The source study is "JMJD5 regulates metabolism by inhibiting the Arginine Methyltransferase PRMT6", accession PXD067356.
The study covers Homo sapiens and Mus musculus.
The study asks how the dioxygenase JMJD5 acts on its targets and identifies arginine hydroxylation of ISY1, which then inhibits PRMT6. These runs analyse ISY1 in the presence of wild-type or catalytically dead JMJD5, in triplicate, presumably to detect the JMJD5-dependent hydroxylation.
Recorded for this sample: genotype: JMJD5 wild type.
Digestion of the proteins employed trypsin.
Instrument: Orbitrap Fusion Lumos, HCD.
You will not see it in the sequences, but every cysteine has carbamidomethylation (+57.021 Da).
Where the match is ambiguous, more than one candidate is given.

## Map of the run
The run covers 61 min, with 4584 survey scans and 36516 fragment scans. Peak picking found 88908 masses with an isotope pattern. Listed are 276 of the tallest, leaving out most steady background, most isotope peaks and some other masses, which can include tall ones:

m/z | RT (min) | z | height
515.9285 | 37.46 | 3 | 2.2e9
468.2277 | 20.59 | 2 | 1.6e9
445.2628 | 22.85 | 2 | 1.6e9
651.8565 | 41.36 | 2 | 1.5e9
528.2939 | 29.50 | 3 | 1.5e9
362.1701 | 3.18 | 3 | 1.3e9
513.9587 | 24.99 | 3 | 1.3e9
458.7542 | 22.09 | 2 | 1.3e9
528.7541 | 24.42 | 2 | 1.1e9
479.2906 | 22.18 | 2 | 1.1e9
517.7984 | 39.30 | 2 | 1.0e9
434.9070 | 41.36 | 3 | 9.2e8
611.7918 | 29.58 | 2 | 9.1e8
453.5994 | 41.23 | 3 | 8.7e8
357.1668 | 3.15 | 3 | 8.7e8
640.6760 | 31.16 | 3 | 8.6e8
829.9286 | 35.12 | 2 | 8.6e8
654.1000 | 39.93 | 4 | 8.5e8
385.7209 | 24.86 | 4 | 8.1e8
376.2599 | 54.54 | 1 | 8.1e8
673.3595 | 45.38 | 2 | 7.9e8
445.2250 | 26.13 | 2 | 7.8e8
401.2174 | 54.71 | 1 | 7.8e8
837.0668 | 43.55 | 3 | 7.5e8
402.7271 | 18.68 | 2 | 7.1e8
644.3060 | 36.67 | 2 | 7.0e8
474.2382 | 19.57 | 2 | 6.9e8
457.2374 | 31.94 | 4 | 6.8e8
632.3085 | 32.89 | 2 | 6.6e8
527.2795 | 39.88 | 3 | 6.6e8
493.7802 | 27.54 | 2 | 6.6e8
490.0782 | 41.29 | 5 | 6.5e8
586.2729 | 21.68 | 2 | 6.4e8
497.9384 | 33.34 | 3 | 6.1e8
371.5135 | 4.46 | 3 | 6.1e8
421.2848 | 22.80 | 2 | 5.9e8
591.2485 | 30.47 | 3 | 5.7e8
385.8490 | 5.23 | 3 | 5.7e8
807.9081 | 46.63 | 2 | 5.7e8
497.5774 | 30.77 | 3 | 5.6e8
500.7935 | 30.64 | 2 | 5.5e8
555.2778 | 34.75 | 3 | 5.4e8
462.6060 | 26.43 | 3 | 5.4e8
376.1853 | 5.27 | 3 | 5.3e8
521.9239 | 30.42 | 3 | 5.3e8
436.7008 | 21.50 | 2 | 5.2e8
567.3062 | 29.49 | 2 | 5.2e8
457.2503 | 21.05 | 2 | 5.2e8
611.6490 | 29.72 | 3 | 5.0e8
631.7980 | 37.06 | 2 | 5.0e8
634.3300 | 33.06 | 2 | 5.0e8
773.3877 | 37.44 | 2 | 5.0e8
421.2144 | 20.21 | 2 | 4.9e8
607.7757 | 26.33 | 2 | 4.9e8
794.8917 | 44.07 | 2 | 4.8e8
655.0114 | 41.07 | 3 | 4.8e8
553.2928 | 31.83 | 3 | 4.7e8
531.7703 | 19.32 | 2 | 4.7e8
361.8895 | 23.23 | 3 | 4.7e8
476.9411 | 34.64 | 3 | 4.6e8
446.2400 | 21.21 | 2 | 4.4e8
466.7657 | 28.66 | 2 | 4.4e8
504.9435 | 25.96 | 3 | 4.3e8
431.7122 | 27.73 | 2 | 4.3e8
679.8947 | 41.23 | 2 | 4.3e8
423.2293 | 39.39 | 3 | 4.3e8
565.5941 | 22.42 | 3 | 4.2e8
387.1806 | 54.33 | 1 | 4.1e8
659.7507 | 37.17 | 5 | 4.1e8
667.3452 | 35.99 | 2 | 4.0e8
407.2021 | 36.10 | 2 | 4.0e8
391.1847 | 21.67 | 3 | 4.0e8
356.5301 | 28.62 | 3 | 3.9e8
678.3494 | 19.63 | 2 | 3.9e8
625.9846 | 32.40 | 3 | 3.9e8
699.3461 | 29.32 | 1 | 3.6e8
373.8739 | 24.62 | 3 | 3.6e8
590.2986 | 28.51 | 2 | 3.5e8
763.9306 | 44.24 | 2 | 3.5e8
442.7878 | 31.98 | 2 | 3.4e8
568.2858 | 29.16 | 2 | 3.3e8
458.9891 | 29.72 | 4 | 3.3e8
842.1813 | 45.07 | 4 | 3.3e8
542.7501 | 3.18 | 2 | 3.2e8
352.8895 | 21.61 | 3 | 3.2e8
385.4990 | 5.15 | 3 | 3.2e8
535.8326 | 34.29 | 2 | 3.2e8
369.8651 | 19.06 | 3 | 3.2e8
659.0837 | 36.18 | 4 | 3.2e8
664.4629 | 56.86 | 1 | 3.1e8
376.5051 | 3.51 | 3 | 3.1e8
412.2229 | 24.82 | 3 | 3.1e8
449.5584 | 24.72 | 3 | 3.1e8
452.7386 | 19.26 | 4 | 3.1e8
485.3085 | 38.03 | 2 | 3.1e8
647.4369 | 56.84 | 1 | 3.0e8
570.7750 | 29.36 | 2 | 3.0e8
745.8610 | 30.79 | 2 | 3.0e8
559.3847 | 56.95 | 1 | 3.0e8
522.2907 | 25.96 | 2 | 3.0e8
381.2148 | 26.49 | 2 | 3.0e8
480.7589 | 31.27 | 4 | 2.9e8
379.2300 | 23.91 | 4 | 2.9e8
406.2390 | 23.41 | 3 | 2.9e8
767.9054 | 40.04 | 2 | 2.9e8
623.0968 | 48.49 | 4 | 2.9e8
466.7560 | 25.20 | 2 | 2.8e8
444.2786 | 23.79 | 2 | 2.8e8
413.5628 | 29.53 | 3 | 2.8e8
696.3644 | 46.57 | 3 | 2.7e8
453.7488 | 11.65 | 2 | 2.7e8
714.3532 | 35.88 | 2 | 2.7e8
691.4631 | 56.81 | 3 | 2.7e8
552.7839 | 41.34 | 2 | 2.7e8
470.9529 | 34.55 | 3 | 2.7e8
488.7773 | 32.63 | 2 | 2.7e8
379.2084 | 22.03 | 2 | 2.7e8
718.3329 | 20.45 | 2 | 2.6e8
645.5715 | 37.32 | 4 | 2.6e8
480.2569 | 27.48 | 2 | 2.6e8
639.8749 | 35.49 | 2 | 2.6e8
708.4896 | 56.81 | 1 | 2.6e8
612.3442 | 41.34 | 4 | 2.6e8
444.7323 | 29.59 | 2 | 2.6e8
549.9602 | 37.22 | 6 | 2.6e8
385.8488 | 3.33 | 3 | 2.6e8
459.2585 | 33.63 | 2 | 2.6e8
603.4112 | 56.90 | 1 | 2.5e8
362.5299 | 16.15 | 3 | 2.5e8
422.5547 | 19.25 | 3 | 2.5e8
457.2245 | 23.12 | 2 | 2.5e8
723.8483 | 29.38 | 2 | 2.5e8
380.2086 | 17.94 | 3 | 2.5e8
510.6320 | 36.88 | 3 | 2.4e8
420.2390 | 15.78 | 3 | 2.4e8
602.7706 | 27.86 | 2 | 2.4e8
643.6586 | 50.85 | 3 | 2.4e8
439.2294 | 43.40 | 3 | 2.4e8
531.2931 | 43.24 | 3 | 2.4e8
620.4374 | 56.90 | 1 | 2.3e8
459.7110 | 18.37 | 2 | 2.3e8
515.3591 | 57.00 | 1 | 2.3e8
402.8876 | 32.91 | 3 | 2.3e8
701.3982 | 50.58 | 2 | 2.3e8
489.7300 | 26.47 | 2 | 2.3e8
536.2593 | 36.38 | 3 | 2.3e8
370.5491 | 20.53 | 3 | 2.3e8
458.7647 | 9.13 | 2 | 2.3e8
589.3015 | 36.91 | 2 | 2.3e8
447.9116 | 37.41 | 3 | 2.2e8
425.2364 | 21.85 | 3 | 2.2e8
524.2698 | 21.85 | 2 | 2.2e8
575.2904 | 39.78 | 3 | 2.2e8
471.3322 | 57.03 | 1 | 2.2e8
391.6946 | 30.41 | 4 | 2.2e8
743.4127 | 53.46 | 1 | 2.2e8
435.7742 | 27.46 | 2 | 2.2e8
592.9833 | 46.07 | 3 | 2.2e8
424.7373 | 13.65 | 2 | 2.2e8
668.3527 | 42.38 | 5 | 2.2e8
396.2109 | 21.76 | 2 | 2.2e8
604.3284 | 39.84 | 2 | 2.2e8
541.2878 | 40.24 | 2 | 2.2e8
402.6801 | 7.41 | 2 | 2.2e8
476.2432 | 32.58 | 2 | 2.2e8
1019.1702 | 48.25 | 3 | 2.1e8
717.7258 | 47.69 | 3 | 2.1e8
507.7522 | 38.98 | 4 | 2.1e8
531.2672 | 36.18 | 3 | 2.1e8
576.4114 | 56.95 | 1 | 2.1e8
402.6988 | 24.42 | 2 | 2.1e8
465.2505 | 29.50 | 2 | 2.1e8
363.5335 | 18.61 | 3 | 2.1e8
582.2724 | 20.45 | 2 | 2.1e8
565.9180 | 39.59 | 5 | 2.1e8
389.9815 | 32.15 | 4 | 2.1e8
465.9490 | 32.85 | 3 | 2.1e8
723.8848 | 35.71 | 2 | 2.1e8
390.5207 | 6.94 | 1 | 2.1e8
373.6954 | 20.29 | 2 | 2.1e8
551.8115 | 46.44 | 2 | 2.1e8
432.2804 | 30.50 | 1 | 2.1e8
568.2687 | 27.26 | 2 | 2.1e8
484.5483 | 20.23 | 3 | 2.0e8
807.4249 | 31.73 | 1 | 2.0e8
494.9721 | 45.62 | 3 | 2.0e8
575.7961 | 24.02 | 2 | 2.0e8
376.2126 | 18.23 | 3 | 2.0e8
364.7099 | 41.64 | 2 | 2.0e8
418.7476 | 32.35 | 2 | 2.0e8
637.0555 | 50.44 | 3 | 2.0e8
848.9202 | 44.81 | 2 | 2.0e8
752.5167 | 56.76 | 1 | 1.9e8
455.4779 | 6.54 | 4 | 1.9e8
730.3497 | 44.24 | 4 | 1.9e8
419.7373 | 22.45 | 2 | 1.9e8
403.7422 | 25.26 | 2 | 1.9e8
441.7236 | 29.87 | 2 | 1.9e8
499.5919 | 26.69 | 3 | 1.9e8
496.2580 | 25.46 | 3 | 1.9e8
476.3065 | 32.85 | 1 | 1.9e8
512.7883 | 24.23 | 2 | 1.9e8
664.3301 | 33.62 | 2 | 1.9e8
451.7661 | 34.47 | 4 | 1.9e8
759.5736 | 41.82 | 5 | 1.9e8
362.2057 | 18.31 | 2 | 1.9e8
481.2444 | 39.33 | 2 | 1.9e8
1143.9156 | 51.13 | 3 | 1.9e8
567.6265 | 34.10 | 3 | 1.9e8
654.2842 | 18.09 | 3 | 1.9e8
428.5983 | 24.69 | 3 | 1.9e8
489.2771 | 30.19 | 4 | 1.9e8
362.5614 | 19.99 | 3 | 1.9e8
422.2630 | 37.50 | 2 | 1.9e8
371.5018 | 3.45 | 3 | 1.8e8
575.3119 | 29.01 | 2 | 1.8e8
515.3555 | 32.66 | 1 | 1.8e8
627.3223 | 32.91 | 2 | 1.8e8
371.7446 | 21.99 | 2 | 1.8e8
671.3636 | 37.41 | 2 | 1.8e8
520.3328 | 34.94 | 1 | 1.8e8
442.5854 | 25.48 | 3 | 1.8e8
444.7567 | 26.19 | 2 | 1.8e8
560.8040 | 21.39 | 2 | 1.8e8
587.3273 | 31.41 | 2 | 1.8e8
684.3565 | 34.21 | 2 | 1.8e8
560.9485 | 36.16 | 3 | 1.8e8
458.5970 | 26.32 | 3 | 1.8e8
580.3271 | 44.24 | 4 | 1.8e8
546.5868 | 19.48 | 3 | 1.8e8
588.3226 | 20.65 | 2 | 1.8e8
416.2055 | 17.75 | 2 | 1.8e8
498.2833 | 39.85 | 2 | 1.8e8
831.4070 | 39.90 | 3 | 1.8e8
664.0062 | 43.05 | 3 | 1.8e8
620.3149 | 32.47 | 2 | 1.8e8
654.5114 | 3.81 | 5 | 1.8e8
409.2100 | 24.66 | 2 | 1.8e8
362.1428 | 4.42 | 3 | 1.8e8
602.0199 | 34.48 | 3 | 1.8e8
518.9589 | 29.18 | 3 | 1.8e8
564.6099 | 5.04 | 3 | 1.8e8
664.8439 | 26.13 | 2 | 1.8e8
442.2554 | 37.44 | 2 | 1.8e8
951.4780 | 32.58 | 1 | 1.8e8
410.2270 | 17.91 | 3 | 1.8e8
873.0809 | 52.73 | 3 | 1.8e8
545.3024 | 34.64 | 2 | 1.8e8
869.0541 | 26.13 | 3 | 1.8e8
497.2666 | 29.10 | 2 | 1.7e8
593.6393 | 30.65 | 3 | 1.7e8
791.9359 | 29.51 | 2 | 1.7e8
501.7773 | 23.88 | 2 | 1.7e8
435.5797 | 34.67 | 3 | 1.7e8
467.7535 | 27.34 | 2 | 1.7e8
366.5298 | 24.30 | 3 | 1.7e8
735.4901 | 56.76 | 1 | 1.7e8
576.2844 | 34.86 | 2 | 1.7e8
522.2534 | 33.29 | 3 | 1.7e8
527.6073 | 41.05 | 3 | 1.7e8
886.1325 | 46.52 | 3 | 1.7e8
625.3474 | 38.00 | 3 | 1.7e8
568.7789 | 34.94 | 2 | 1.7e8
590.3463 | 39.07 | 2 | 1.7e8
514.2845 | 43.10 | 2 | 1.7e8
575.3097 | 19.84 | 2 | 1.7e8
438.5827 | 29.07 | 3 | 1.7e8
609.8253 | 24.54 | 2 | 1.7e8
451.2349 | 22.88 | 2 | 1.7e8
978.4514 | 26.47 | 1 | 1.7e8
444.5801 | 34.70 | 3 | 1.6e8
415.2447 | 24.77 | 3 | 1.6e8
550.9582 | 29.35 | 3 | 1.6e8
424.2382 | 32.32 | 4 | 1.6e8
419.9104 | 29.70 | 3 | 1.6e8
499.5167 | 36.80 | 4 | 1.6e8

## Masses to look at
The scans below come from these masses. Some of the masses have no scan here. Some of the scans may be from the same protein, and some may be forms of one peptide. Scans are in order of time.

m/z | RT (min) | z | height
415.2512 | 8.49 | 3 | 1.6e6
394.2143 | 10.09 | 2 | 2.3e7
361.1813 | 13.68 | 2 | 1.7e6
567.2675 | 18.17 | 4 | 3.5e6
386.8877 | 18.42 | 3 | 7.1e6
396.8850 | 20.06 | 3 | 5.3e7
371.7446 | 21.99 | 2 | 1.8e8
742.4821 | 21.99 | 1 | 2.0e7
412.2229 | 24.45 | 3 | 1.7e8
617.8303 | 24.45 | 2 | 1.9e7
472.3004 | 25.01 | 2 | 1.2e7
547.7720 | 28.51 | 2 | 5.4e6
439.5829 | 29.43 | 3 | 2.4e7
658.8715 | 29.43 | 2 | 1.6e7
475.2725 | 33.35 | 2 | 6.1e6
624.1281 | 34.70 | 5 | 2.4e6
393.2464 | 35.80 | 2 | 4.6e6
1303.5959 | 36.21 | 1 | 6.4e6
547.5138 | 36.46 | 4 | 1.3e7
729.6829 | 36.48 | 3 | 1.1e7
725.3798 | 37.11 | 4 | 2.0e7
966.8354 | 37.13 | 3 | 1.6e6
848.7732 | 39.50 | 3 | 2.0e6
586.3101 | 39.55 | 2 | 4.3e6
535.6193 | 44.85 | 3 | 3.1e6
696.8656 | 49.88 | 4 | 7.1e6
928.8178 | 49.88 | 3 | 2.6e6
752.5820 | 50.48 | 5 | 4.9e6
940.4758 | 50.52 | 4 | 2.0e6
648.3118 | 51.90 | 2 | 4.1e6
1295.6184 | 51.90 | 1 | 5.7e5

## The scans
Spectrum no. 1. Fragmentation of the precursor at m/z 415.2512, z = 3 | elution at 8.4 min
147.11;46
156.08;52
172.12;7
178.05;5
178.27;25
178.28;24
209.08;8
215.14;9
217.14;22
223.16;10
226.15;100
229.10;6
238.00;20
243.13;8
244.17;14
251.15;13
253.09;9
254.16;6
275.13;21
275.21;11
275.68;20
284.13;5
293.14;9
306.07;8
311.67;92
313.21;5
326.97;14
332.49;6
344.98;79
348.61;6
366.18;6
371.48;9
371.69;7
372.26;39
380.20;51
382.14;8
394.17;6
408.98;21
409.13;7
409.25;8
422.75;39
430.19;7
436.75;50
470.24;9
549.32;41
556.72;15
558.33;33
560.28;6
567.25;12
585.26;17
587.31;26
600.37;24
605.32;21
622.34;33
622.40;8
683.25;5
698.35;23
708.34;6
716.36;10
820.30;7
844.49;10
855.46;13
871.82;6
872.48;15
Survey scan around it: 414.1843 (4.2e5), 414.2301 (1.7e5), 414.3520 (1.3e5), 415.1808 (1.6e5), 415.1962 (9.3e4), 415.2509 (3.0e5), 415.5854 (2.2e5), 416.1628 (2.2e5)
What it could be:
- RRPPDHIPKK: firm, 99%
Source protein: Afadin (AFDN, P55196)
Assignments:
- 147.11: y1
- 254.16: b4++
- 275.21: y2
- 311.67: b5++
- 313.21: b2
- 366.18: int. DHI
- 371.69: b6-NH3++
- 372.26: y3
- 380.20: b6++
- 409.25: parent-H2O+++
- 436.75: b7++
- 549.32: b9++
- 560.28: int. PPDHI
- 605.32: b5-NH3
- 622.34: b5
- 622.40: y5
- 844.49: a7
- 855.46: b7-NH3
- 872.48: b7

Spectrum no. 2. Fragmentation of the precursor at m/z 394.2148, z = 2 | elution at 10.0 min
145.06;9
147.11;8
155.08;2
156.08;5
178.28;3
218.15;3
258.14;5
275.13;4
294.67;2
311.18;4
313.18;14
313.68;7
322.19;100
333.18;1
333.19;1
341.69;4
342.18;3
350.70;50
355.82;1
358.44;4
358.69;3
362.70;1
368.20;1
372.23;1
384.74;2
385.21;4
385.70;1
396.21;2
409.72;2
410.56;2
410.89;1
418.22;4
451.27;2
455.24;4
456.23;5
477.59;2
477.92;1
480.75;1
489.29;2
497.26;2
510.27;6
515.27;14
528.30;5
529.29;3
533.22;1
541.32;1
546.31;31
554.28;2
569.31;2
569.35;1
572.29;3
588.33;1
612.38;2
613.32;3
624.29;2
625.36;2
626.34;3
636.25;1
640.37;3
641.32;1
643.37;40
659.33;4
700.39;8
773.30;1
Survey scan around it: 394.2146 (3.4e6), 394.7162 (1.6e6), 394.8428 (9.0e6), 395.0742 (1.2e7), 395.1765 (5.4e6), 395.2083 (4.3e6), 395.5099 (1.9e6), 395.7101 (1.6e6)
What it could be:
- SGPGRWK: firm, 99%
Source protein: Afadin (AFDN, P55196)
Assignments:
- 145.06: b2
- 147.11: y1
- 155.08: int. GP
- 311.18: int. PGR
- 313.68: y5-NH3++
- 322.19: y5++
- 333.19: y2
- 342.18: y6-NH3++
- 350.70: y6++
- 368.20: int. GPGR
- 385.21: parent-H2O++
- 385.70: parent-NH3++
- 455.24: b5
- 489.29: y3
- 497.26: int. PGRW
- 528.30: y4-H2O
- 529.29: y4-NH3
- 546.31: y4
- 613.32: a6
- 624.29: b6-NH3
- 626.34: y5-NH3
- 641.32: b6
- 643.37: y5
- 700.39: y6

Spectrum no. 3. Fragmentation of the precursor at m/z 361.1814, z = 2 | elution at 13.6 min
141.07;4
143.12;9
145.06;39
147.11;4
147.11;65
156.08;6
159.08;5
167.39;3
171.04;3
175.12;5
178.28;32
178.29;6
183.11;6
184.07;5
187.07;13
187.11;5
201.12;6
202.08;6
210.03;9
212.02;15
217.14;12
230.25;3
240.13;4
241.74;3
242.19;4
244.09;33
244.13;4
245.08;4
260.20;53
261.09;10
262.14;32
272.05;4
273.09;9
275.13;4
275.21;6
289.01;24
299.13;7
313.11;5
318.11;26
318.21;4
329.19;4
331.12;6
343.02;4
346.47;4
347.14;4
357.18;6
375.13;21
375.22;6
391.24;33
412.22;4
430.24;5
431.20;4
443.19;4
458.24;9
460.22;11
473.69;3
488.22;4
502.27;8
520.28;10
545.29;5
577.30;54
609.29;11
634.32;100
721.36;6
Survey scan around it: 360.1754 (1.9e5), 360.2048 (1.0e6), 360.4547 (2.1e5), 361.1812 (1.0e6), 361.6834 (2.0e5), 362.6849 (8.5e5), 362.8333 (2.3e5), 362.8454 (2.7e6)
What it could be:
- SGGEMLK: firm, 99%
Source protein: HEAT repeat-containing protein 5B (HEATR5B, Q9P2D3)
Assignments:
- 145.06: b2
- 147.11: y1
- 159.08: int. GE-CO
- 184.07: b3-H2O
- 187.07: int. GE
- 202.08: b3
- 242.19: y2-H2O
- 244.09: int. GGE
- 260.20: y2
- 261.09: int. EM
- 313.11: b4-H2O
- 318.11: int. GEM
- 331.12: b4
- 375.13: int. GGEM
- 391.24: y3
- 431.20: int. GEML
- 502.27: y4-H2O
- 520.28: y4
- 577.30: y5
- 634.32: y6

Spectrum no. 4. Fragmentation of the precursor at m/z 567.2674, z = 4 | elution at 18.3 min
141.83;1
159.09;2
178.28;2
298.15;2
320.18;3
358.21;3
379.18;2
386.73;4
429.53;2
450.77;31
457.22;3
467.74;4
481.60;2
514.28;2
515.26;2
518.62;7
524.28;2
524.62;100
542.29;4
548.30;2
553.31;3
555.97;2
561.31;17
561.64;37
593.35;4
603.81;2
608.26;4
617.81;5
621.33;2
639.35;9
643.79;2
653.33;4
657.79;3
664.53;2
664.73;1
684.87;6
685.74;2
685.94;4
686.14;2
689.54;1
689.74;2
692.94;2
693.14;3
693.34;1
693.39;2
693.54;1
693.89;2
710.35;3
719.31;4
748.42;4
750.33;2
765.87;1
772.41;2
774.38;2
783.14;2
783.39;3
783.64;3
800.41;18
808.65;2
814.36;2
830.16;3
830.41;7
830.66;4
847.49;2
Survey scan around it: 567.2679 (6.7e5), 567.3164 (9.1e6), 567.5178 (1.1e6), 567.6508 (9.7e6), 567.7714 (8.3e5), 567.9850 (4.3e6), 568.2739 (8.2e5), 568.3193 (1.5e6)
What it could be: no confident match

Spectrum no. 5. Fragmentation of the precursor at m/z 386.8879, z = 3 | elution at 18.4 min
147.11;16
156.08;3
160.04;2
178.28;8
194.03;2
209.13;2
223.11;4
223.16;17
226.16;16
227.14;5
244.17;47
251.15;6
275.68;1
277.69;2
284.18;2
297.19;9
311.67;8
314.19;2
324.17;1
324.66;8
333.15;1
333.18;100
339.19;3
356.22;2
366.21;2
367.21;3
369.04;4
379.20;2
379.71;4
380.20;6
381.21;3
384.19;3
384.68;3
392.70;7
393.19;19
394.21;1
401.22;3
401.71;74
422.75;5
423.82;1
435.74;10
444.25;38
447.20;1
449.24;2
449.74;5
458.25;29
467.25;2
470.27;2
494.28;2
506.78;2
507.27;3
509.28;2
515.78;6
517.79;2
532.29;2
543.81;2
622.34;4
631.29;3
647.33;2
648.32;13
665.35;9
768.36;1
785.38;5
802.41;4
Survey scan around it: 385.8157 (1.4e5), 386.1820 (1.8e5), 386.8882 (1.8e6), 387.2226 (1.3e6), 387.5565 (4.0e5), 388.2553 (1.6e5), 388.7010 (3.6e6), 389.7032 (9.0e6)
What it could be:
- [Carbamyl]-RRPPDHIPK: fair, 70%
Source protein: Afadin (AFDN, P55196), if the peptide is right
Assignments:
- 147.11: y1
- 223.16: int. HI-CO
- 226.16: y2-H2O
- 227.14: b3++
- 244.17: y2
- 251.15: int. HI
- 324.17: b5-H2O++
- 324.66: b5-NH3++
- 333.18: b5++
- 339.19: b2-NH3
- 356.22: b2
- 381.21: parent-NH3+++
- 392.70: b6-H2O++
- 393.19: b6-NH3++
- 401.71: b6++
- 447.20: int. PPDH
- 449.24: b7-H2O++
- 449.74: b7-NH3++
- 458.25: b7++
- 506.78: b8++
- 647.33: b5-H2O
- 648.32: b5-NH3
- 665.35: b5
- 785.38: b6-NH3
- 802.41: b6

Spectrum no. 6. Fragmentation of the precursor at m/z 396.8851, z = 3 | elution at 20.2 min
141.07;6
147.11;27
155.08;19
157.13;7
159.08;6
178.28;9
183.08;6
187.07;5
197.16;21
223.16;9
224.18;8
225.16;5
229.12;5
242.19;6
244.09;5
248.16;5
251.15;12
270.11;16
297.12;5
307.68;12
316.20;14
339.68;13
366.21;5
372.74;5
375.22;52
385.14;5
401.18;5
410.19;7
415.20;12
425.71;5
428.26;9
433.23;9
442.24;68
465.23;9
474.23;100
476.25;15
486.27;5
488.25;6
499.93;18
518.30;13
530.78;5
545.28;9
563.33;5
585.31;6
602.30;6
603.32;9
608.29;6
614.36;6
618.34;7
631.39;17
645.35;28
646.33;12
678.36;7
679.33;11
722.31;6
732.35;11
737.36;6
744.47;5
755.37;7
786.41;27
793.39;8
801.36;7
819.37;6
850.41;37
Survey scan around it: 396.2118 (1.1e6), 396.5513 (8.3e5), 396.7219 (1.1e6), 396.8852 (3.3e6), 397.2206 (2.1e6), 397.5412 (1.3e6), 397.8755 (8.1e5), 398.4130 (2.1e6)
What it could be:
- KLPGDDRLM[Oxidation]K: firm, 99%
Source protein: Afadin (AFDN, P55196)
Assignments:
- 147.11: y1
- 224.18: b2-H2O
- 225.16: b2-NH3
- 242.19: b2
- 270.11: int. PGD
- 307.68: y5-CH4SO++
- 339.68: y5++
- 385.14: int. PGDD
- 425.71: y7++
- 442.24: y8-CH4SO++
- 465.23: y8-H2O++
- 474.23: y8++
- 530.78: y9++
- 563.33: y4
- 614.36: y5-CH4SO
- 678.36: y5
- 786.41: y7-CH4SO
- 793.39: y6
- 850.41: y7

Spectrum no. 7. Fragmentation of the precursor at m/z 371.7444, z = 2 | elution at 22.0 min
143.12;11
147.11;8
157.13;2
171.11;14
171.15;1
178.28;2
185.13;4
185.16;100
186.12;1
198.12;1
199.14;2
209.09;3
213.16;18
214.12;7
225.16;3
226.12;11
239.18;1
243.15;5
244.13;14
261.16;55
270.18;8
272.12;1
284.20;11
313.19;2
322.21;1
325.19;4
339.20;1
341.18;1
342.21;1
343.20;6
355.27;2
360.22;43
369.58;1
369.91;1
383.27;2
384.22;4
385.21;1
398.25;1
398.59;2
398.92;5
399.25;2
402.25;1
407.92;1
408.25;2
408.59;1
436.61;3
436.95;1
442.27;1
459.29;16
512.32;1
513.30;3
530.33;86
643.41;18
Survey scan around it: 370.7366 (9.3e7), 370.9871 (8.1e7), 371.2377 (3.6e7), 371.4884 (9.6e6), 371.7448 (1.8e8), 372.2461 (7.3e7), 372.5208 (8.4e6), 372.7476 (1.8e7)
What it could be:
- VIAVVNK: firm, 99%
Source protein: Afadin (AFDN, P55196)
Assignments:
- 143.12: int. AV-CO
- 147.11: y1
- 157.13: int. IA-CO
- 171.11: int. AV
- 171.15: int. VV-CO
- 185.13: int. IA
- 185.16: a2
- 186.12: int. VN-CO
- 199.14: int. VV
- 213.16: b2
- 214.12: int. VN
- 243.15: y2-H2O
- 244.13: y2-NH3
- 261.16: y2
- 270.18: int. AVV
- 284.20: b3
- 313.19: int. VVN
- 322.21: y6++
- 342.21: y3-H2O
- 343.20: y3-NH3
- 355.27: a4
- 360.22: y3
- 383.27: b4
- 384.22: int. AVVN
- 442.27: y4-NH3
- 459.29: y4
- 513.30: y5-NH3
- 530.33: y5
- 643.41: y6

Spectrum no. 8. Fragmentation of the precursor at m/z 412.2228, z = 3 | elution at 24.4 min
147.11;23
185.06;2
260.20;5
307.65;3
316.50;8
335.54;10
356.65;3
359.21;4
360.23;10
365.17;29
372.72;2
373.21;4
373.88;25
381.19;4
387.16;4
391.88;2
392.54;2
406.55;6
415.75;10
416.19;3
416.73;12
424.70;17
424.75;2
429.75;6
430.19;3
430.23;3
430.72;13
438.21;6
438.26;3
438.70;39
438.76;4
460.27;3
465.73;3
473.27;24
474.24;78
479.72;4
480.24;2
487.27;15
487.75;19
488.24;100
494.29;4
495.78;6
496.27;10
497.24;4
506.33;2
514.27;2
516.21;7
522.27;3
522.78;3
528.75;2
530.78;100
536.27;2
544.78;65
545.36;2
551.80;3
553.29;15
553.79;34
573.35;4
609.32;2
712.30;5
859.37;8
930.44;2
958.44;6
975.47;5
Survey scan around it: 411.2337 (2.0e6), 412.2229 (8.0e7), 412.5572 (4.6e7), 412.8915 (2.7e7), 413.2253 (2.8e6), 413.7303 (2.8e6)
What it could be:
- DDREGRFVLK: firm, 99%
Source protein: Afadin (AFDN, P55196)
Assignments:
- 147.11: y1
- 260.20: y2
- 335.54: y8+++
- 356.65: b6-NH3++
- 360.23: y6++
- 365.17: b6++
- 373.88: y9+++
- 387.16: b3
- 406.55: parent-NH3+++
- 424.75: y7++
- 430.19: b7-NH3++
- 438.70: b7++
- 460.27: int. GRFV
- 479.72: b8-NH3++
- 488.24: b8++
- 494.29: y8-NH3++
- 506.33: y4
- 516.21: b4
- 536.27: b9-NH3++
- 544.78: b9++
- 551.80: y9-NH3++
- 712.30: b6-NH3
- 859.37: b7-NH3
- 958.44: b8-NH3
- 975.47: b8

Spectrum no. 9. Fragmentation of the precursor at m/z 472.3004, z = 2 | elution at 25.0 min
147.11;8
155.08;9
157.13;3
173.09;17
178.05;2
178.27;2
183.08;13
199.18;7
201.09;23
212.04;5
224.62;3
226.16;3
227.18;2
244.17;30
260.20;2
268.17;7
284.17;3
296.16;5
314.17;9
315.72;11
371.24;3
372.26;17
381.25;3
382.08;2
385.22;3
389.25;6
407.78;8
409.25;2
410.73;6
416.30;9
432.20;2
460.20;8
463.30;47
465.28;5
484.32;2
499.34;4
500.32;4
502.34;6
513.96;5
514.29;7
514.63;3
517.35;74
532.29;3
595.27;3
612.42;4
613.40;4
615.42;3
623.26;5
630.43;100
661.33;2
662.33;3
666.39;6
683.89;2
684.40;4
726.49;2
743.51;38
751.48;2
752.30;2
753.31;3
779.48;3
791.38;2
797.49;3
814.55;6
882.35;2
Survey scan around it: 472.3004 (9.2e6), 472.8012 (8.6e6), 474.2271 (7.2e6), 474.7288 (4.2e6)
What it could be:
- EAIITRIK: firm, 99%
Source protein: Proto-oncogene c-Rel (REL, Q04864)
Assignments:
- 147.11: y1
- 173.09: a2
- 183.08: b2-H2O
- 199.18: int. II-CO
- 201.09: b2
- 227.18: int. II
- 260.20: y2
- 296.16: b3-H2O
- 314.17: b3
- 315.72: y5++
- 371.24: int. ITR
- 372.26: y6++
- 407.78: y7++
- 409.25: b4-H2O
- 416.30: y3
- 463.30: parent-H2O++
- 484.32: int. IITR
- 499.34: y4-H2O
- 500.32: y4-NH3
- 517.35: y4
- 612.42: y5-H2O
- 613.40: y5-NH3
- 630.43: y5
- 666.39: b6-H2O
- 684.40: b6
- 726.49: y6-NH3
- 743.51: y6
- 779.48: b7-H2O
- 797.49: b7
- 814.55: y7

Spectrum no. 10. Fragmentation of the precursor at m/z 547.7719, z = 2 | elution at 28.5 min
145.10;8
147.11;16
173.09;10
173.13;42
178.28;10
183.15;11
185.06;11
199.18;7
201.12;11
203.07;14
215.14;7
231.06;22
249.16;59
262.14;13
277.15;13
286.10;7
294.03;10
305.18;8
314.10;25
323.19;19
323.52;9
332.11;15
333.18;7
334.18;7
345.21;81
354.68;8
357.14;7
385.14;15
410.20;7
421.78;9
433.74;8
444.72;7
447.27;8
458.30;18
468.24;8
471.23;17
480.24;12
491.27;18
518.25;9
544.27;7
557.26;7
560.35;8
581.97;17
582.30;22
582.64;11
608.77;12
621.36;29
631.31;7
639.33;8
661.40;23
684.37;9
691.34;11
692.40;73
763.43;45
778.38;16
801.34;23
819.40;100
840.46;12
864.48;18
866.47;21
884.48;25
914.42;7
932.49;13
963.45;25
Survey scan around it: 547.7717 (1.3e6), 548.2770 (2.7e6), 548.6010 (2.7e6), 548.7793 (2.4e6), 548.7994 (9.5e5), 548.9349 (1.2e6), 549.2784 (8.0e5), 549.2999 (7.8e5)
What it could be:
- DDTAAYLPTK: firm, 99%
Source protein: HEAT repeat-containing protein 5B (HEATR5B, Q9P2D3)
Assignments:
- 147.11: y1
- 203.07: a2
- 231.06: b2
- 314.10: b3-H2O
- 332.11: b3
- 345.21: y3
- 385.14: b4-H2O
- 458.30: y4
- 621.36: y5
- 692.40: y6
- 763.43: y7
- 864.48: y8

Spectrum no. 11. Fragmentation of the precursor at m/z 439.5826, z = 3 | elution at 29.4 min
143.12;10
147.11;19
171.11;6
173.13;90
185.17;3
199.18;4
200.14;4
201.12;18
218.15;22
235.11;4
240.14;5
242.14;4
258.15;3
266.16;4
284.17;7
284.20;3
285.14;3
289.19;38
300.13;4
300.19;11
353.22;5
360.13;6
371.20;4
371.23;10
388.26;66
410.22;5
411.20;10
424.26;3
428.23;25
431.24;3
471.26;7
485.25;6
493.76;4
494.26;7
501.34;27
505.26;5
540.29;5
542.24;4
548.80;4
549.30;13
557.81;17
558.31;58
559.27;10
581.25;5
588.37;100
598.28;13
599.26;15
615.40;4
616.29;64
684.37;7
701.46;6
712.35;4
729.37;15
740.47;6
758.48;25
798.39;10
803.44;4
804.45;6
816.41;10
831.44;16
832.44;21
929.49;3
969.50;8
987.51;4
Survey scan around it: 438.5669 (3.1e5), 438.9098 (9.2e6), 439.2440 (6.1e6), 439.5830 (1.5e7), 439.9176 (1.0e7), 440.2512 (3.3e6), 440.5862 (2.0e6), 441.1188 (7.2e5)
What it could be:
- KQNGMGLSIVAAK: firm, 99%
Source protein: Afadin (AFDN, P55196)
Assignments:
- 143.12: int. GL-CO
- 147.11: y1
- 171.11: int. GL
- 200.14: y2-H2O
- 201.12: y2-NH3
- 218.15: y2
- 240.14: b2-NH3
- 258.15: int. GLS
- 284.20: int. IVA
- 289.19: y3
- 300.13: b6-NH3++
- 300.19: int. SIV
- 360.13: int. NGMG
- 371.20: b3
- 371.23: y4-NH3
- 388.26: y4
- 410.22: b4-H2O
- 411.20: b4-NH3
- 428.23: b4
- 501.34: y5
- 542.24: b5-NH3
- 559.27: b5
- 588.37: y6
- 598.28: b6-H2O
- 599.26: b6-NH3
- 616.29: b6
- 701.46: y7
- 712.35: b7-NH3
- 729.37: b7
- 740.47: y8-H2O
- 758.48: y8
- 798.39: b8-H2O
- 816.41: b8
- 929.49: b9

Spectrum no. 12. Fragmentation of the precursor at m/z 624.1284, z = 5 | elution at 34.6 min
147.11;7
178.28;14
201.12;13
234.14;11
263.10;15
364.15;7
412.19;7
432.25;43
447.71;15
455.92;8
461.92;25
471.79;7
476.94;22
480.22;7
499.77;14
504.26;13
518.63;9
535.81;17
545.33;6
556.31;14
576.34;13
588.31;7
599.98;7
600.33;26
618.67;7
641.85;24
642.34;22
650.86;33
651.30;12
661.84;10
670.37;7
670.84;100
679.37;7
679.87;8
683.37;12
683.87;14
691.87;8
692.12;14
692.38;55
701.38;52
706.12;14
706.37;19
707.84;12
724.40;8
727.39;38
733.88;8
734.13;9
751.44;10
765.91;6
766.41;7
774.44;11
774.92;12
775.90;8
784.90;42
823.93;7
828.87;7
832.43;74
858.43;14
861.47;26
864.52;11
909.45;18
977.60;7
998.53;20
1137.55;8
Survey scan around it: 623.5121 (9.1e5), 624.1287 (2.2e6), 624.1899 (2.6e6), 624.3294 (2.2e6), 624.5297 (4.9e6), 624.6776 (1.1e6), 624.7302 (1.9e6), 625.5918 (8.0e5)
What it could be:
- GPRHKPGIVQETTFDLGGDIHSGTALPTSK: firm, 99%
Source protein: Afadin (AFDN, P55196)
Assignments:
- 147.11: y1
- 234.14: y2
- 263.10: int. FD
- 364.15: int. TFD
- 432.25: y4
- 471.79: b9++
- 499.77: y10++
- 535.81: b10++
- 545.33: y5
- 556.31: y11++
- 576.34: b5
- 600.33: b11++
- 641.85: b12-H2O++
- 650.86: b12++
- 661.84: y14-H2O++
- 670.84: y14++
- 692.38: b13-H2O++
- 701.38: b13++
- 727.39: y15++
- 765.91: b14-H2O++
- 766.41: b14-H2O++ isotope
- 774.44: y8
- 774.92: b14++
- 784.90: y16++
- 823.93: b15-NH3++
- 832.43: b15++
- 858.43: y17++
- 861.47: y9
- 998.53: y10

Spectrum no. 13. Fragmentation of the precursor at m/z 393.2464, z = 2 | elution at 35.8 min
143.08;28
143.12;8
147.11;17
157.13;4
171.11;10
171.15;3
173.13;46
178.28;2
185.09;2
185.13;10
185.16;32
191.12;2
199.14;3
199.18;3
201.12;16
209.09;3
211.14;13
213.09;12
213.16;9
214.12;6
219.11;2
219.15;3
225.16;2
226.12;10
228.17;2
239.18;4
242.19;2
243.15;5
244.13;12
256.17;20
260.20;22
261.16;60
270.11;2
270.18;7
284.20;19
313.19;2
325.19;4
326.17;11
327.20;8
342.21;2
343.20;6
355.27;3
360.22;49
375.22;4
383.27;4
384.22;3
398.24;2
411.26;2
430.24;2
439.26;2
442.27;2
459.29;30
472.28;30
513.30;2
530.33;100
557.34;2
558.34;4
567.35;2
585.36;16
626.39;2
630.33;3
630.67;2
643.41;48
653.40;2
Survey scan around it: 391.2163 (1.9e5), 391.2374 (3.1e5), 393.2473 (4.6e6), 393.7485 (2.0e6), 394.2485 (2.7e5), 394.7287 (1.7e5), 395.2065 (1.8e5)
Relative to scan 7, this peptide measures about 43.00 Da heavier. The peaks in common include that scan's y1, y2, y3, y4, y5 and y6. Moved by the same mass: that scan's b2 to 256.17, b3 to 327.20.
What it could be:
- [Carbamyl]-VIAVVNK: good, 90%
Source protein: Afadin (AFDN, P55196)
Assignments:
- 143.08: b1
- 143.12: int. AV-CO
- 147.11: y1
- 157.13: int. IA-CO
- 171.11: int. AV
- 171.15: int. VV-CO
- 185.13: int. IA
- 199.14: int. VV
- 214.12: int. VN
- 228.17: a2
- 243.15: y2-H2O
- 244.13: y2-NH3
- 256.17: b2
- 261.16: y2
- 270.18: int. AVV
- 284.20: int. IAV
- 313.19: int. VVN
- 327.20: b3
- 342.21: y3-H2O
- 343.20: y3-NH3
- 360.22: y3
- 383.27: int. IAVV
- 384.22: int. AVVN
- 442.27: y4-NH3
- 459.29: y4
- 513.30: y5-NH3
- 530.33: y5
- 626.39: y6-NH3
- 643.41: y6

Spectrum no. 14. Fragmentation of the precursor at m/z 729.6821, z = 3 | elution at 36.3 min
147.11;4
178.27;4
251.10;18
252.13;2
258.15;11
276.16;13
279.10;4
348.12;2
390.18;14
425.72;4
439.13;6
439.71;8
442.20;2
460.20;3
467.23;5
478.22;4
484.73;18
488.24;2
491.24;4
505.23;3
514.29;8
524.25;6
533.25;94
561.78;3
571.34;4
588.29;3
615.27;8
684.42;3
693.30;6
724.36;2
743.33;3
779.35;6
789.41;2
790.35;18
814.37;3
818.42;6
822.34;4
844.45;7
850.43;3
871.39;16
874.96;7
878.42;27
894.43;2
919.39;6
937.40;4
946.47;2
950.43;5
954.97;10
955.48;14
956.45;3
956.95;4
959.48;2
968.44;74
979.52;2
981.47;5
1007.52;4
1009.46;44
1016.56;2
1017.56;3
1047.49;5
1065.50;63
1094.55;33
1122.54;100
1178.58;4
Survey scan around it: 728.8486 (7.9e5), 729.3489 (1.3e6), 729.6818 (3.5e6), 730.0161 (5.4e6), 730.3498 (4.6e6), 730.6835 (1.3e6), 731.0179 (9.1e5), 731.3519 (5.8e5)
What it could be:
- DYCIARVMLPPGAQHSDEK: firm, 99%
Source protein: Afadin (AFDN, P55196)
Assignments:
- 147.11: y1
- 251.10: a2
- 252.13: int. PPG
- 258.15: y2-H2O
- 276.16: y2
- 279.10: b2
- 390.18: b6++
- 439.13: b3
- 439.71: b7++
- 460.20: y4-H2O
- 478.22: y4
- 484.73: y9++
- 491.24: int. PGAQH
- 505.23: b8++
- 524.25: y10-H2O++
- 533.25: y10++
- 561.78: b9++
- 588.29: int. PPGAQH
- 615.27: y5
- 743.33: y6
- 779.35: b6
- 814.37: y7
- 818.42: y15++
- 850.43: a7
- 871.39: y8
- 874.96: y16++
- 878.42: b7
- 950.43: y9-H2O
- 954.97: y17++
- 955.48: y17++ isotope
- 956.45: b17++
- 956.95: b17++ isotope
- 968.44: y9
- 981.47: a8
- 1009.46: b8
- 1047.49: y10-H2O
- 1065.50: y10
- 1094.55: a9
- 1122.54: b9
- 1178.58: y11

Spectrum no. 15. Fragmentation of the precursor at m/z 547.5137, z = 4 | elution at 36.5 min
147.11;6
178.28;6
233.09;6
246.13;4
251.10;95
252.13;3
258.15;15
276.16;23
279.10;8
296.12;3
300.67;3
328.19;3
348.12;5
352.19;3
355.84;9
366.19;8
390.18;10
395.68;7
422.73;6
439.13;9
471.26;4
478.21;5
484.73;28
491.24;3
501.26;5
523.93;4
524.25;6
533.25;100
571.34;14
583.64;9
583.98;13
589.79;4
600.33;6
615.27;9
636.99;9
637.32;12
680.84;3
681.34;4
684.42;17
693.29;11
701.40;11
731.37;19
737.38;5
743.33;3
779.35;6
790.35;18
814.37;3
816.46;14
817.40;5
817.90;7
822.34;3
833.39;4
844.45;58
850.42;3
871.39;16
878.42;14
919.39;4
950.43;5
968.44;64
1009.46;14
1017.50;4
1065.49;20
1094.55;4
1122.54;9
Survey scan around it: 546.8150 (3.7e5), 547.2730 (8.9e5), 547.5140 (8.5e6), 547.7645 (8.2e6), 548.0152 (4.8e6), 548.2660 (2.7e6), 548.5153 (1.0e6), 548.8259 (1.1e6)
The same neutral mass as scan 14, at another charge and at about the same time. The peaks in common include that scan's y5, y6, y7, y8, y9, y9++, y10 and y10++.
What it could be:
- DYCIARVMLPPGAQHSDEK: firm, 99%
Source protein: Afadin (AFDN, P55196)
Assignments:
- 147.11: y1
- 251.10: a2
- 252.13: int. PPG
- 258.15: y2-H2O
- 276.16: y2
- 279.10: b2
- 355.84: y10+++
- 390.18: b6++
- 439.13: b3
- 478.21: y4
- 484.73: y9++
- 491.24: int. PGAQH
- 501.26: int. CIAR
- 524.25: y10-H2O++
- 533.25: y10++
- 583.64: y16+++
- 583.98: y16+++ isotope
- 589.79: y11++
- 615.27: y5
- 636.99: y17+++
- 637.32: y17+++ isotope
- 743.33: y6
- 779.35: b6
- 814.37: y7
- 850.42: a7
- 871.39: y8
- 878.42: b7
- 950.43: y9-H2O
- 968.44: y9
- 1009.46: b8
- 1065.49: y10
- 1094.55: a9
- 1122.54: b9

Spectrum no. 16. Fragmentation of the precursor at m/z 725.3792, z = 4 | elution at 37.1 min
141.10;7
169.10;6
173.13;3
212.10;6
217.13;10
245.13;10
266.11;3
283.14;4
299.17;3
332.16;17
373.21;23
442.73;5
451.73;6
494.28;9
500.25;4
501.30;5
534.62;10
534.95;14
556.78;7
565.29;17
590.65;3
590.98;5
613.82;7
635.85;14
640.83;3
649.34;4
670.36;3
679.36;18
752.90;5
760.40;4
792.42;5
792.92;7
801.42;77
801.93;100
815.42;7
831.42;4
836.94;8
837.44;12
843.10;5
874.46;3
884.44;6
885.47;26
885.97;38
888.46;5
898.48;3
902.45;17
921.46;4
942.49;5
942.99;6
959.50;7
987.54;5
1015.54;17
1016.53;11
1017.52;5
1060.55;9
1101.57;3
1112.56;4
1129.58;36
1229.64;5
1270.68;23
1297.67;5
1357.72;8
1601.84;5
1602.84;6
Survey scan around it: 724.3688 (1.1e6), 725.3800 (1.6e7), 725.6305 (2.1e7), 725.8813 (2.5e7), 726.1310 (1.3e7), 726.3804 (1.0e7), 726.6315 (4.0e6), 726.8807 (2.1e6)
What it could be:
- LGQMRTQSLNPAPFSPLTAQQMKPEK: firm, 99%
Source protein: Afadin (AFDN, P55196)
Assignments:
- 141.10: int. PA-CO
- 169.10: int. PA
- 212.10: int. NP
- 217.13: int. PF-CO
- 245.13: int. PF
- 283.14: int. NPA
- 299.17: b3
- 332.16: int. PFS
- 373.21: y3
- 442.73: b8-H2O++
- 451.73: b8++
- 500.25: int. PAPFS
- 501.30: y4
- 534.62: y14+++
- 534.95: y14+++ isotope
- 556.78: b10-NH3++
- 565.29: b10++
- 590.65: y16+++
- 590.98: y16+++ isotope
- 613.82: b11++
- 635.85: y11++
- 640.83: b12-NH3++
- 649.34: b12++
- 670.36: y12-H2O++
- 679.36: y12++
- 752.90: y13++
- 760.40: y6
- 792.42: y14-H2O++
- 792.92: y14-H2O++ isotope
- 801.42: y14++
- 801.93: y14++ isotope
- 815.42: b7
- 836.94: y15++
- 837.44: y15++ isotope
- 874.46: a8
- 884.44: b8-H2O
- 885.47: y16++
- 885.97: y16++ isotope
- 888.46: y7
- 902.45: b8
- 942.49: y17++
- 942.99: y17++ isotope
- 959.50: y8
- 987.54: a9
- 1015.54: b9
- 1060.55: y9
- 1112.56: b10-NH3
- 1129.58: b10
- 1270.68: y11
- 1297.67: b12
- 1357.72: y12
- 1601.84: y14
- 1602.84: y14 isotope

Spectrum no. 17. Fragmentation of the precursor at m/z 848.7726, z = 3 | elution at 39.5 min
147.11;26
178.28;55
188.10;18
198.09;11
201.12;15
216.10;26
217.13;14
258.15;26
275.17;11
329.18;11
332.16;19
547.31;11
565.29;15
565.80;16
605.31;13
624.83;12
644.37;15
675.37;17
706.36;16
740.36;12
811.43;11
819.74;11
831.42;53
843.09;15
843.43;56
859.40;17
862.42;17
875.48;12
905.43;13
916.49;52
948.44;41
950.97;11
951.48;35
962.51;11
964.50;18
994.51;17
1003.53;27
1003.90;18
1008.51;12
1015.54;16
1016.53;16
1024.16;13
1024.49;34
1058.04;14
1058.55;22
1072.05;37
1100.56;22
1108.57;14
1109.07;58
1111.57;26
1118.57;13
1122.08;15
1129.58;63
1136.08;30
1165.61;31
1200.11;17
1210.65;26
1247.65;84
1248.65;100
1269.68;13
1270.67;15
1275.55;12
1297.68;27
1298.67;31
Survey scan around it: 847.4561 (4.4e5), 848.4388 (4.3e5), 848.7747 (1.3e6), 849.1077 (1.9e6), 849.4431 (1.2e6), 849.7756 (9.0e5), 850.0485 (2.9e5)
Compared with scan 16, the neutral mass is about 354.19 Da lighter. Recurring here: scan 16's b9, b10, b10++ and b12. Shifted by that mass: scan 16's y4 to 147.11 (y1 here), y8 to 605.31 (y5 here), y9 to 706.36 (y6 here), y11 to 916.49 (y8 here), y12 to 1003.53 (y9 here).
What it could be:
- LGQMRTQSLNPAPFSPLTAQQMK: good, 85%
Source protein: Afadin (AFDN, P55196)
Assignments:
- 147.11: y1
- 329.18: int. QSL
- 332.16: int. PFS
- 565.29: b10++
- 565.80: b10++ isotope
- 605.31: y5
- 706.36: y6
- 916.49: y8
- 1003.53: y9
- 1015.54: b9
- 1016.53: b9 isotope
- 1111.57: b10-H2O
- 1129.58: b10
- 1247.65: y11
- 1248.65: y11 isotope
- 1269.68: a12
- 1270.67: a12 isotope
- 1297.68: b12
- 1298.67: b12 isotope

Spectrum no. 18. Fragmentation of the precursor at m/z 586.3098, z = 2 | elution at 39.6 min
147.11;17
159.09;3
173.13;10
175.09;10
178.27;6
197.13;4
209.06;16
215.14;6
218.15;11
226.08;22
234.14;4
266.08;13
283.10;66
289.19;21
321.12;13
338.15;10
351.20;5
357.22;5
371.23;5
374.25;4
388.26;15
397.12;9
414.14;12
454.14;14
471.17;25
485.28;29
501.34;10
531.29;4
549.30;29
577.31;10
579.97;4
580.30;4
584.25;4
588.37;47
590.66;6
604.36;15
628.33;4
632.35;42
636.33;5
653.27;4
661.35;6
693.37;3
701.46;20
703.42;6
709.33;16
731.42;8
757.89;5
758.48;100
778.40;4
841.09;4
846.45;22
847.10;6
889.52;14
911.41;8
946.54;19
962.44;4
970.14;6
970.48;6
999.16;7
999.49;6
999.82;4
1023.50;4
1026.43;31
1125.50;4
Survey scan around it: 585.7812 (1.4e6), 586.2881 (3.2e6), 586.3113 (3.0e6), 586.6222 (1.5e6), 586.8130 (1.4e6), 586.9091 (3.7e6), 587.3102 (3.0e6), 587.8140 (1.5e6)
Against scan 11, this peptide measures about 145.12 Da lighter. The peaks in common include that scan's y1, y2, y3, y4, y5, y6, y7 and y8. Shifted by that mass: scan 11's b3 to 226.08 (b2 here), b4 to 283.10 (b3 here), b5 to 414.14 (b4 here), b6 to 471.17 (b5 here), b7 to 584.25 (b6 here).
What it could be:
- [Gln->pyro-Glu]-QNGMGLSIVAAK: firm, 99%
Source protein: Afadin (AFDN, P55196)
Assignments:
- 147.11: y1
- 209.06: b2-NH3
- 218.15: y2
- 226.08: b2
- 266.08: b3-NH3
- 283.10: b3
- 289.19: y3
- 371.23: y4-NH3
- 388.26: y4
- 397.12: b4-NH3
- 414.14: b4
- 454.14: b5-NH3
- 471.17: b5
- 501.34: y5
- 577.31: parent-H2O++
- 584.25: b6
- 588.37: y6
- 653.27: b7-H2O
- 701.46: y7
- 758.48: y8
- 889.52: y9
- 946.54: y10

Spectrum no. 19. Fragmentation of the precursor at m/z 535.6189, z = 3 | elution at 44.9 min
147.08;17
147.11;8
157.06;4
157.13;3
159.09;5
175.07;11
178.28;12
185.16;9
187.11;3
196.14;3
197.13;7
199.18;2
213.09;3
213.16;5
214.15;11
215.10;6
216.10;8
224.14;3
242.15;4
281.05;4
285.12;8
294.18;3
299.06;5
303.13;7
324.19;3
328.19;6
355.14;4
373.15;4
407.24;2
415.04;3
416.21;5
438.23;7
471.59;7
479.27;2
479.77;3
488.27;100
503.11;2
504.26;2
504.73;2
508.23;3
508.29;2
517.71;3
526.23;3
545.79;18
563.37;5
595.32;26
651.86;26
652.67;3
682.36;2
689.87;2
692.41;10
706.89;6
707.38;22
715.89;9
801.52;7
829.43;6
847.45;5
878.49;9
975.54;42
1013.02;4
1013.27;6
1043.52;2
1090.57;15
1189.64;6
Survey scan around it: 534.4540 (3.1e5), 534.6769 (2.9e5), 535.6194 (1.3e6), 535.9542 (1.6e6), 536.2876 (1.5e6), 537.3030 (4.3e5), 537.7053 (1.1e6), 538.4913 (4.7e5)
What it could be:
- SSQIVDPWERLFK: firm, 99%
Source protein: Integrator complex subunit 10 (INTS10, Q9NVR2)
Assignments:
- 147.08: a2
- 147.11: y1
- 157.06: b2-H2O
- 159.09: imm(W)
- 175.07: b2
- 185.16: int. IV-CO
- 187.11: int. VD-CO
- 213.09: int. DP
- 213.16: int. IV
- 214.15: int. QI-CO
- 215.10: int. VD
- 216.10: int. SQ
- 242.15: int. QI
- 285.12: b3-H2O
- 294.18: y2
- 303.13: b3
- 328.19: int. IVD
- 416.21: b4
- 479.27: y7-H2O++
- 479.77: y7-NH3++
- 488.27: y7++
- 545.79: y8++
- 563.37: y4
- 595.32: y9++
- 651.86: y10++
- 682.36: int. PWERL
- 692.41: y5
- 706.89: y11-H2O++
- 707.38: y11-NH3++
- 715.89: y11++
- 829.43: int. PWERLF
- 878.49: y6
- 975.54: y7
- 1090.57: y8
- 1189.64: y9

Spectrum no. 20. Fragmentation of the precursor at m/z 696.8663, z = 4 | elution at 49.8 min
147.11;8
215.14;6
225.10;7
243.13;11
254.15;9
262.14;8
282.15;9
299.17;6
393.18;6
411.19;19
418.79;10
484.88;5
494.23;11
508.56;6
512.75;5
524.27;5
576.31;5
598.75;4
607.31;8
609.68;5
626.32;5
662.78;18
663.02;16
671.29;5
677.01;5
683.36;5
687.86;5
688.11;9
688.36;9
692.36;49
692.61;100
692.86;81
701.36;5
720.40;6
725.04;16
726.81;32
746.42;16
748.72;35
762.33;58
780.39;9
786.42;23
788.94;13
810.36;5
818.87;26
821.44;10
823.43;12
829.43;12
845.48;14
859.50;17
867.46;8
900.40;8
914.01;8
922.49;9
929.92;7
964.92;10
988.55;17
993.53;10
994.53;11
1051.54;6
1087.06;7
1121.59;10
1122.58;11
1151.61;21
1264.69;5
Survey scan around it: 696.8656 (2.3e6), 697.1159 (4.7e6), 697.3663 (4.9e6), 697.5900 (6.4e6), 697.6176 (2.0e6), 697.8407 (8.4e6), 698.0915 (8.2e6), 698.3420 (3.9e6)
What it could be:
- QGLELAADCHLSRIVQATTLLTMDK: firm, 99%
Source protein: Afadin (AFDN, P55196)
Assignments:
- 147.11: y1
- 215.14: int. TL
- 243.13: int. LE
- 262.14: y2
- 282.15: b3-NH3
- 299.17: b3
- 393.18: y3
- 411.19: b4-NH3
- 494.23: y4
- 524.27: b5-NH3
- 607.31: y5
- 609.68: y16+++
- 663.02: y17+++
- 692.36: parent-H2O++++
- 692.61: parent-NH3++++
- 692.86: parent-NH3++++ isotope
- 701.36: y18+++
- 720.40: y6
- 725.04: y19+++
- 748.72: y20+++
- 780.39: b8-H2O
- 786.42: y21+++
- 788.94: y14++
- 821.44: y7
- 823.43: b15-H2O++
- 829.43: y22+++
- 845.48: y15++
- 914.01: y16++
- 922.49: y8
- 993.53: y9
- 994.53: y9 isotope
- 1051.54: y18++
- 1087.06: y19++
- 1121.59: y10
- 1122.58: y20++

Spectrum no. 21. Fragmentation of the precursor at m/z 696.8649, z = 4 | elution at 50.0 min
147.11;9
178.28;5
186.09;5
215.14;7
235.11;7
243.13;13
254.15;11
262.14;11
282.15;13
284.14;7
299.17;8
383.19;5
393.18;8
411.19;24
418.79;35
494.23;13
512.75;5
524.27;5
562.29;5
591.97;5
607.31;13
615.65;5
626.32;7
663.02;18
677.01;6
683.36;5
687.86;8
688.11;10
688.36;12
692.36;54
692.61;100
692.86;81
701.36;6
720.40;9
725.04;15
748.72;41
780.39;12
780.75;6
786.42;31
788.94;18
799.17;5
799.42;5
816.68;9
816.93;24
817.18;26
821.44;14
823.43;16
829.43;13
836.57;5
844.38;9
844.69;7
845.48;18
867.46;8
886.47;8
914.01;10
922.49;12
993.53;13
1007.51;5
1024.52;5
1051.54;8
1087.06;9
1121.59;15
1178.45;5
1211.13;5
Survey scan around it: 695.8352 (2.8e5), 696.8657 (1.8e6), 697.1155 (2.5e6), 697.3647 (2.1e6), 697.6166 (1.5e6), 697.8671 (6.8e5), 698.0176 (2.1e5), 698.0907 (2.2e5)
Same precursor as scan 20 and at about the same time. Recurring here: scan 20's y17+++, y18++, y18+++, y19++, y19+++, y20+++, y21+++ and y22+++.
What it could be:
- QGLELAADCHLSRIVQATTLLTMDK: firm, 99%
Source protein: Afadin (AFDN, P55196)
Assignments:
- 147.11: y1
- 186.09: b2
- 215.14: int. TL
- 243.13: int. LE
- 262.14: y2
- 282.15: b3-NH3
- 299.17: b3
- 393.18: y3
- 411.19: b4-NH3
- 494.23: y4
- 524.27: b5-NH3
- 607.31: y5
- 663.02: y17+++
- 692.36: parent-H2O++++
- 692.61: parent-NH3++++
- 692.86: parent-NH3++++ isotope
- 701.36: y18+++
- 720.40: y6
- 725.04: y19+++
- 748.72: y20+++
- 780.39: b8-H2O
- 786.42: y21+++
- 788.94: y14++
- 821.44: y7
- 823.43: b15-H2O++
- 829.43: y22+++
- 845.48: y15++
- 914.01: y16++
- 922.49: y8
- 993.53: y9
- 1024.52: b19-NH3++
- 1051.54: y18++
- 1087.06: y19++
- 1121.59: y10

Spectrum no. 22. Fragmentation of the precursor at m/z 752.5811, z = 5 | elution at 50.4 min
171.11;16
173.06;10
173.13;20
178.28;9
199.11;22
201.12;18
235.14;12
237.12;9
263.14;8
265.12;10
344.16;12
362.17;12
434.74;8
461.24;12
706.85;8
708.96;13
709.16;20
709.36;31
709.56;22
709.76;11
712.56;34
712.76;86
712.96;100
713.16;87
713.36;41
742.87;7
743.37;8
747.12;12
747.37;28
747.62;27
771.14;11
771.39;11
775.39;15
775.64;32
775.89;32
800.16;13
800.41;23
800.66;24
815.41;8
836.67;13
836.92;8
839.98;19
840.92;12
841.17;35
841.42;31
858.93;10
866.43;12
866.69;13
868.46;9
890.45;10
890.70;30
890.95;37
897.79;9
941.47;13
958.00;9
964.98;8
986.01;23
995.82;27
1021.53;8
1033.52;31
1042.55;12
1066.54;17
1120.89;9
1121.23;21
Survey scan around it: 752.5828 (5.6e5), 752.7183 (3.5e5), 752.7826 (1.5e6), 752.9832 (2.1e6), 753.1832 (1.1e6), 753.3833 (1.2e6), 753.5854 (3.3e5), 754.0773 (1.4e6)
What it could be:
- LSPTYVLYMACRYVLSNQYRPDISPTERTHK: good, 90%
Source protein: Afadin (AFDN, P55196)
Assignments:
- 173.13: a2
- 201.12: b2
- 434.74: y7++
- 712.56: y29^5
- 712.76: y29^5 isotope
- 712.96: y29^5 2nd isotope
- 713.16: y29^5 3rd isotope
- 868.46: y7
- 941.47: y23+++
- 964.98: y16++
- 995.82: y24+++
- 1021.53: y17++
- 1033.52: y25+++
- 1066.54: y26+++
- 1120.89: y27+++
- 1121.23: y27+++ isotope

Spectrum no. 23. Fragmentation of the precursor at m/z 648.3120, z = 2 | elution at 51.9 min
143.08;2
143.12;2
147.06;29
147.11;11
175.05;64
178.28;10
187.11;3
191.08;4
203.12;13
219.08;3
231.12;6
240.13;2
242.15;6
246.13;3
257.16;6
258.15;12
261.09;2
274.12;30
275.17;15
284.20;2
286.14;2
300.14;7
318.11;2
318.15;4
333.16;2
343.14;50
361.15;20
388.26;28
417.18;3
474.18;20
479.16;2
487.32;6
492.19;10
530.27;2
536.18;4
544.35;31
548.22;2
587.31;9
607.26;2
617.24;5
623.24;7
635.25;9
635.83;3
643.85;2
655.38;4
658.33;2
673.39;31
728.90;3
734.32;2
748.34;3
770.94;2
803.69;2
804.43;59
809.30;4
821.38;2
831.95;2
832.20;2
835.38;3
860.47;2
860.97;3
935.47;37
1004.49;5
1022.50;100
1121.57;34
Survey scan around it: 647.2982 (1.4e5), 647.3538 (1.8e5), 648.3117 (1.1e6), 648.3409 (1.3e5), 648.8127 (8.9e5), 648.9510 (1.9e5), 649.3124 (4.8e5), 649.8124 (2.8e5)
What it could be:
- [Carbamyl]-MVSMMEGVIQK: good, 90%
Source protein: Afadin (AFDN, P55196)
Assignments:
- 147.06: a1
- 147.11: y1
- 175.05: b1
- 187.11: int. VS
- 191.08: int. SM-CO
- 219.08: int. SM
- 242.15: int. IQ
- 246.13: a2
- 257.16: y2-H2O
- 258.15: y2-NH3
- 261.09: int. ME
- 274.12: b2
- 275.17: y2
- 286.14: int. EGV
- 300.14: int. VSM-H2O
- 318.11: int. MEG
- 318.15: int. VSM
- 333.16: a3
- 343.14: b3-H2O
- 361.15: b3
- 388.26: y3
- 417.18: int. MEGV
- 474.18: b4-H2O
- 479.16: int. SMME
- 487.32: y4
- 492.19: b4
- 544.35: y5
- 623.24: b5
- 655.38: y6-H2O
- 673.39: y6
- 804.43: y7
- 809.30: b7
- 935.47: y8
- 1004.49: y9-H2O
- 1022.50: y9
- 1121.57: y10

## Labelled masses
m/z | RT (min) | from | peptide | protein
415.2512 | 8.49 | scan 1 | RRPPDHIPKK | AFDN
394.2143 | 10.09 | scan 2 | SGPGRWK | AFDN
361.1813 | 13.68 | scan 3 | SGGEMLK | HEATR5B
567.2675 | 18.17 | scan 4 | no label | -
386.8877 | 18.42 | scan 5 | [Carbamyl]-RRPPDHIPK (uncertain) | AFDN, if the peptide is right
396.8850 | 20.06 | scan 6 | KLPGDDRLM[Oxidation]K | AFDN
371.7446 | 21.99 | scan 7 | VIAVVNK | AFDN
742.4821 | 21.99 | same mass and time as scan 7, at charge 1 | VIAVVNK | AFDN
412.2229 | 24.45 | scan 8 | DDREGRFVLK | AFDN
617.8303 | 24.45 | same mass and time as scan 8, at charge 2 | DDREGRFVLK | AFDN
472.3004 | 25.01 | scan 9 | EAIITRIK | REL
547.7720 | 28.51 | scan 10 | DDTAAYLPTK | HEATR5B
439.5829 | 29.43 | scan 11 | KQNGMGLSIVAAK | AFDN
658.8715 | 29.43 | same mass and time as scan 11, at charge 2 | KQNGMGLSIVAAK | AFDN
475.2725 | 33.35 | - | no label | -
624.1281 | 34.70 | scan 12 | GPRHKPGIVQETTFDLGGDIHSGTALPTSK | AFDN
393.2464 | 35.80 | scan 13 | [Carbamyl]-VIAVVNK | AFDN
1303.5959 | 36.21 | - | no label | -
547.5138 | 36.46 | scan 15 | DYCIARVMLPPGAQHSDEK | AFDN
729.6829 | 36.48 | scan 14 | DYCIARVMLPPGAQHSDEK | AFDN
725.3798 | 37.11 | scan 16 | LGQMRTQSLNPAPFSPLTAQQMKPEK | AFDN
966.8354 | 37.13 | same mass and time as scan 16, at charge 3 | LGQMRTQSLNPAPFSPLTAQQMKPEK | AFDN
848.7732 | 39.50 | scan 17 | LGQMRTQSLNPAPFSPLTAQQMK | AFDN
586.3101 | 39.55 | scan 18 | [Gln->pyro-Glu]-QNGMGLSIVAAK | AFDN
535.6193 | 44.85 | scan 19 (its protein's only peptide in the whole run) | SSQIVDPWERLFK | INTS10 (rests on one peptide)
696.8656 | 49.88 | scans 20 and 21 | QGLELAADCHLSRIVQATTLLTMDK | AFDN
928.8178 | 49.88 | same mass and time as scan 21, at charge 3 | QGLELAADCHLSRIVQATTLLTMDK | AFDN
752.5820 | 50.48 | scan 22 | LSPTYVLYMACRYVLSNQYRPDISPTERTHK | AFDN
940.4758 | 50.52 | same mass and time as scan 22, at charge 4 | LSPTYVLYMACRYVLSNQYRPDISPTERTHK | AFDN
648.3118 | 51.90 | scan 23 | [Carbamyl]-MVSMMEGVIQK | AFDN
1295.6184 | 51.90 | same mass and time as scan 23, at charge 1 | [Carbamyl]-MVSMMEGVIQK | AFDN

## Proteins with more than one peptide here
- Scans 1, 2, 6, 7, 8, 11, 12, 13, 14, 15, 16, 17, 18, 20, 21, 22 and 23: 14 peptides of Afadin (AFDN, P55196). These scans cover residues 120-129, 294-312, 345-354, 521-550, 632-680, 833-857, 1014-1026, 1156-1165, 1338-1344 and 1441-1466 of its 1824 residues. Scan 5 may belong here too.
- Scans 3 and 10: 2 peptides of HEAT repeat-containing protein 5B (HEATR5B, Q9P2D3). These scans cover residues 103-112 and 288-294 of its 2071 residues.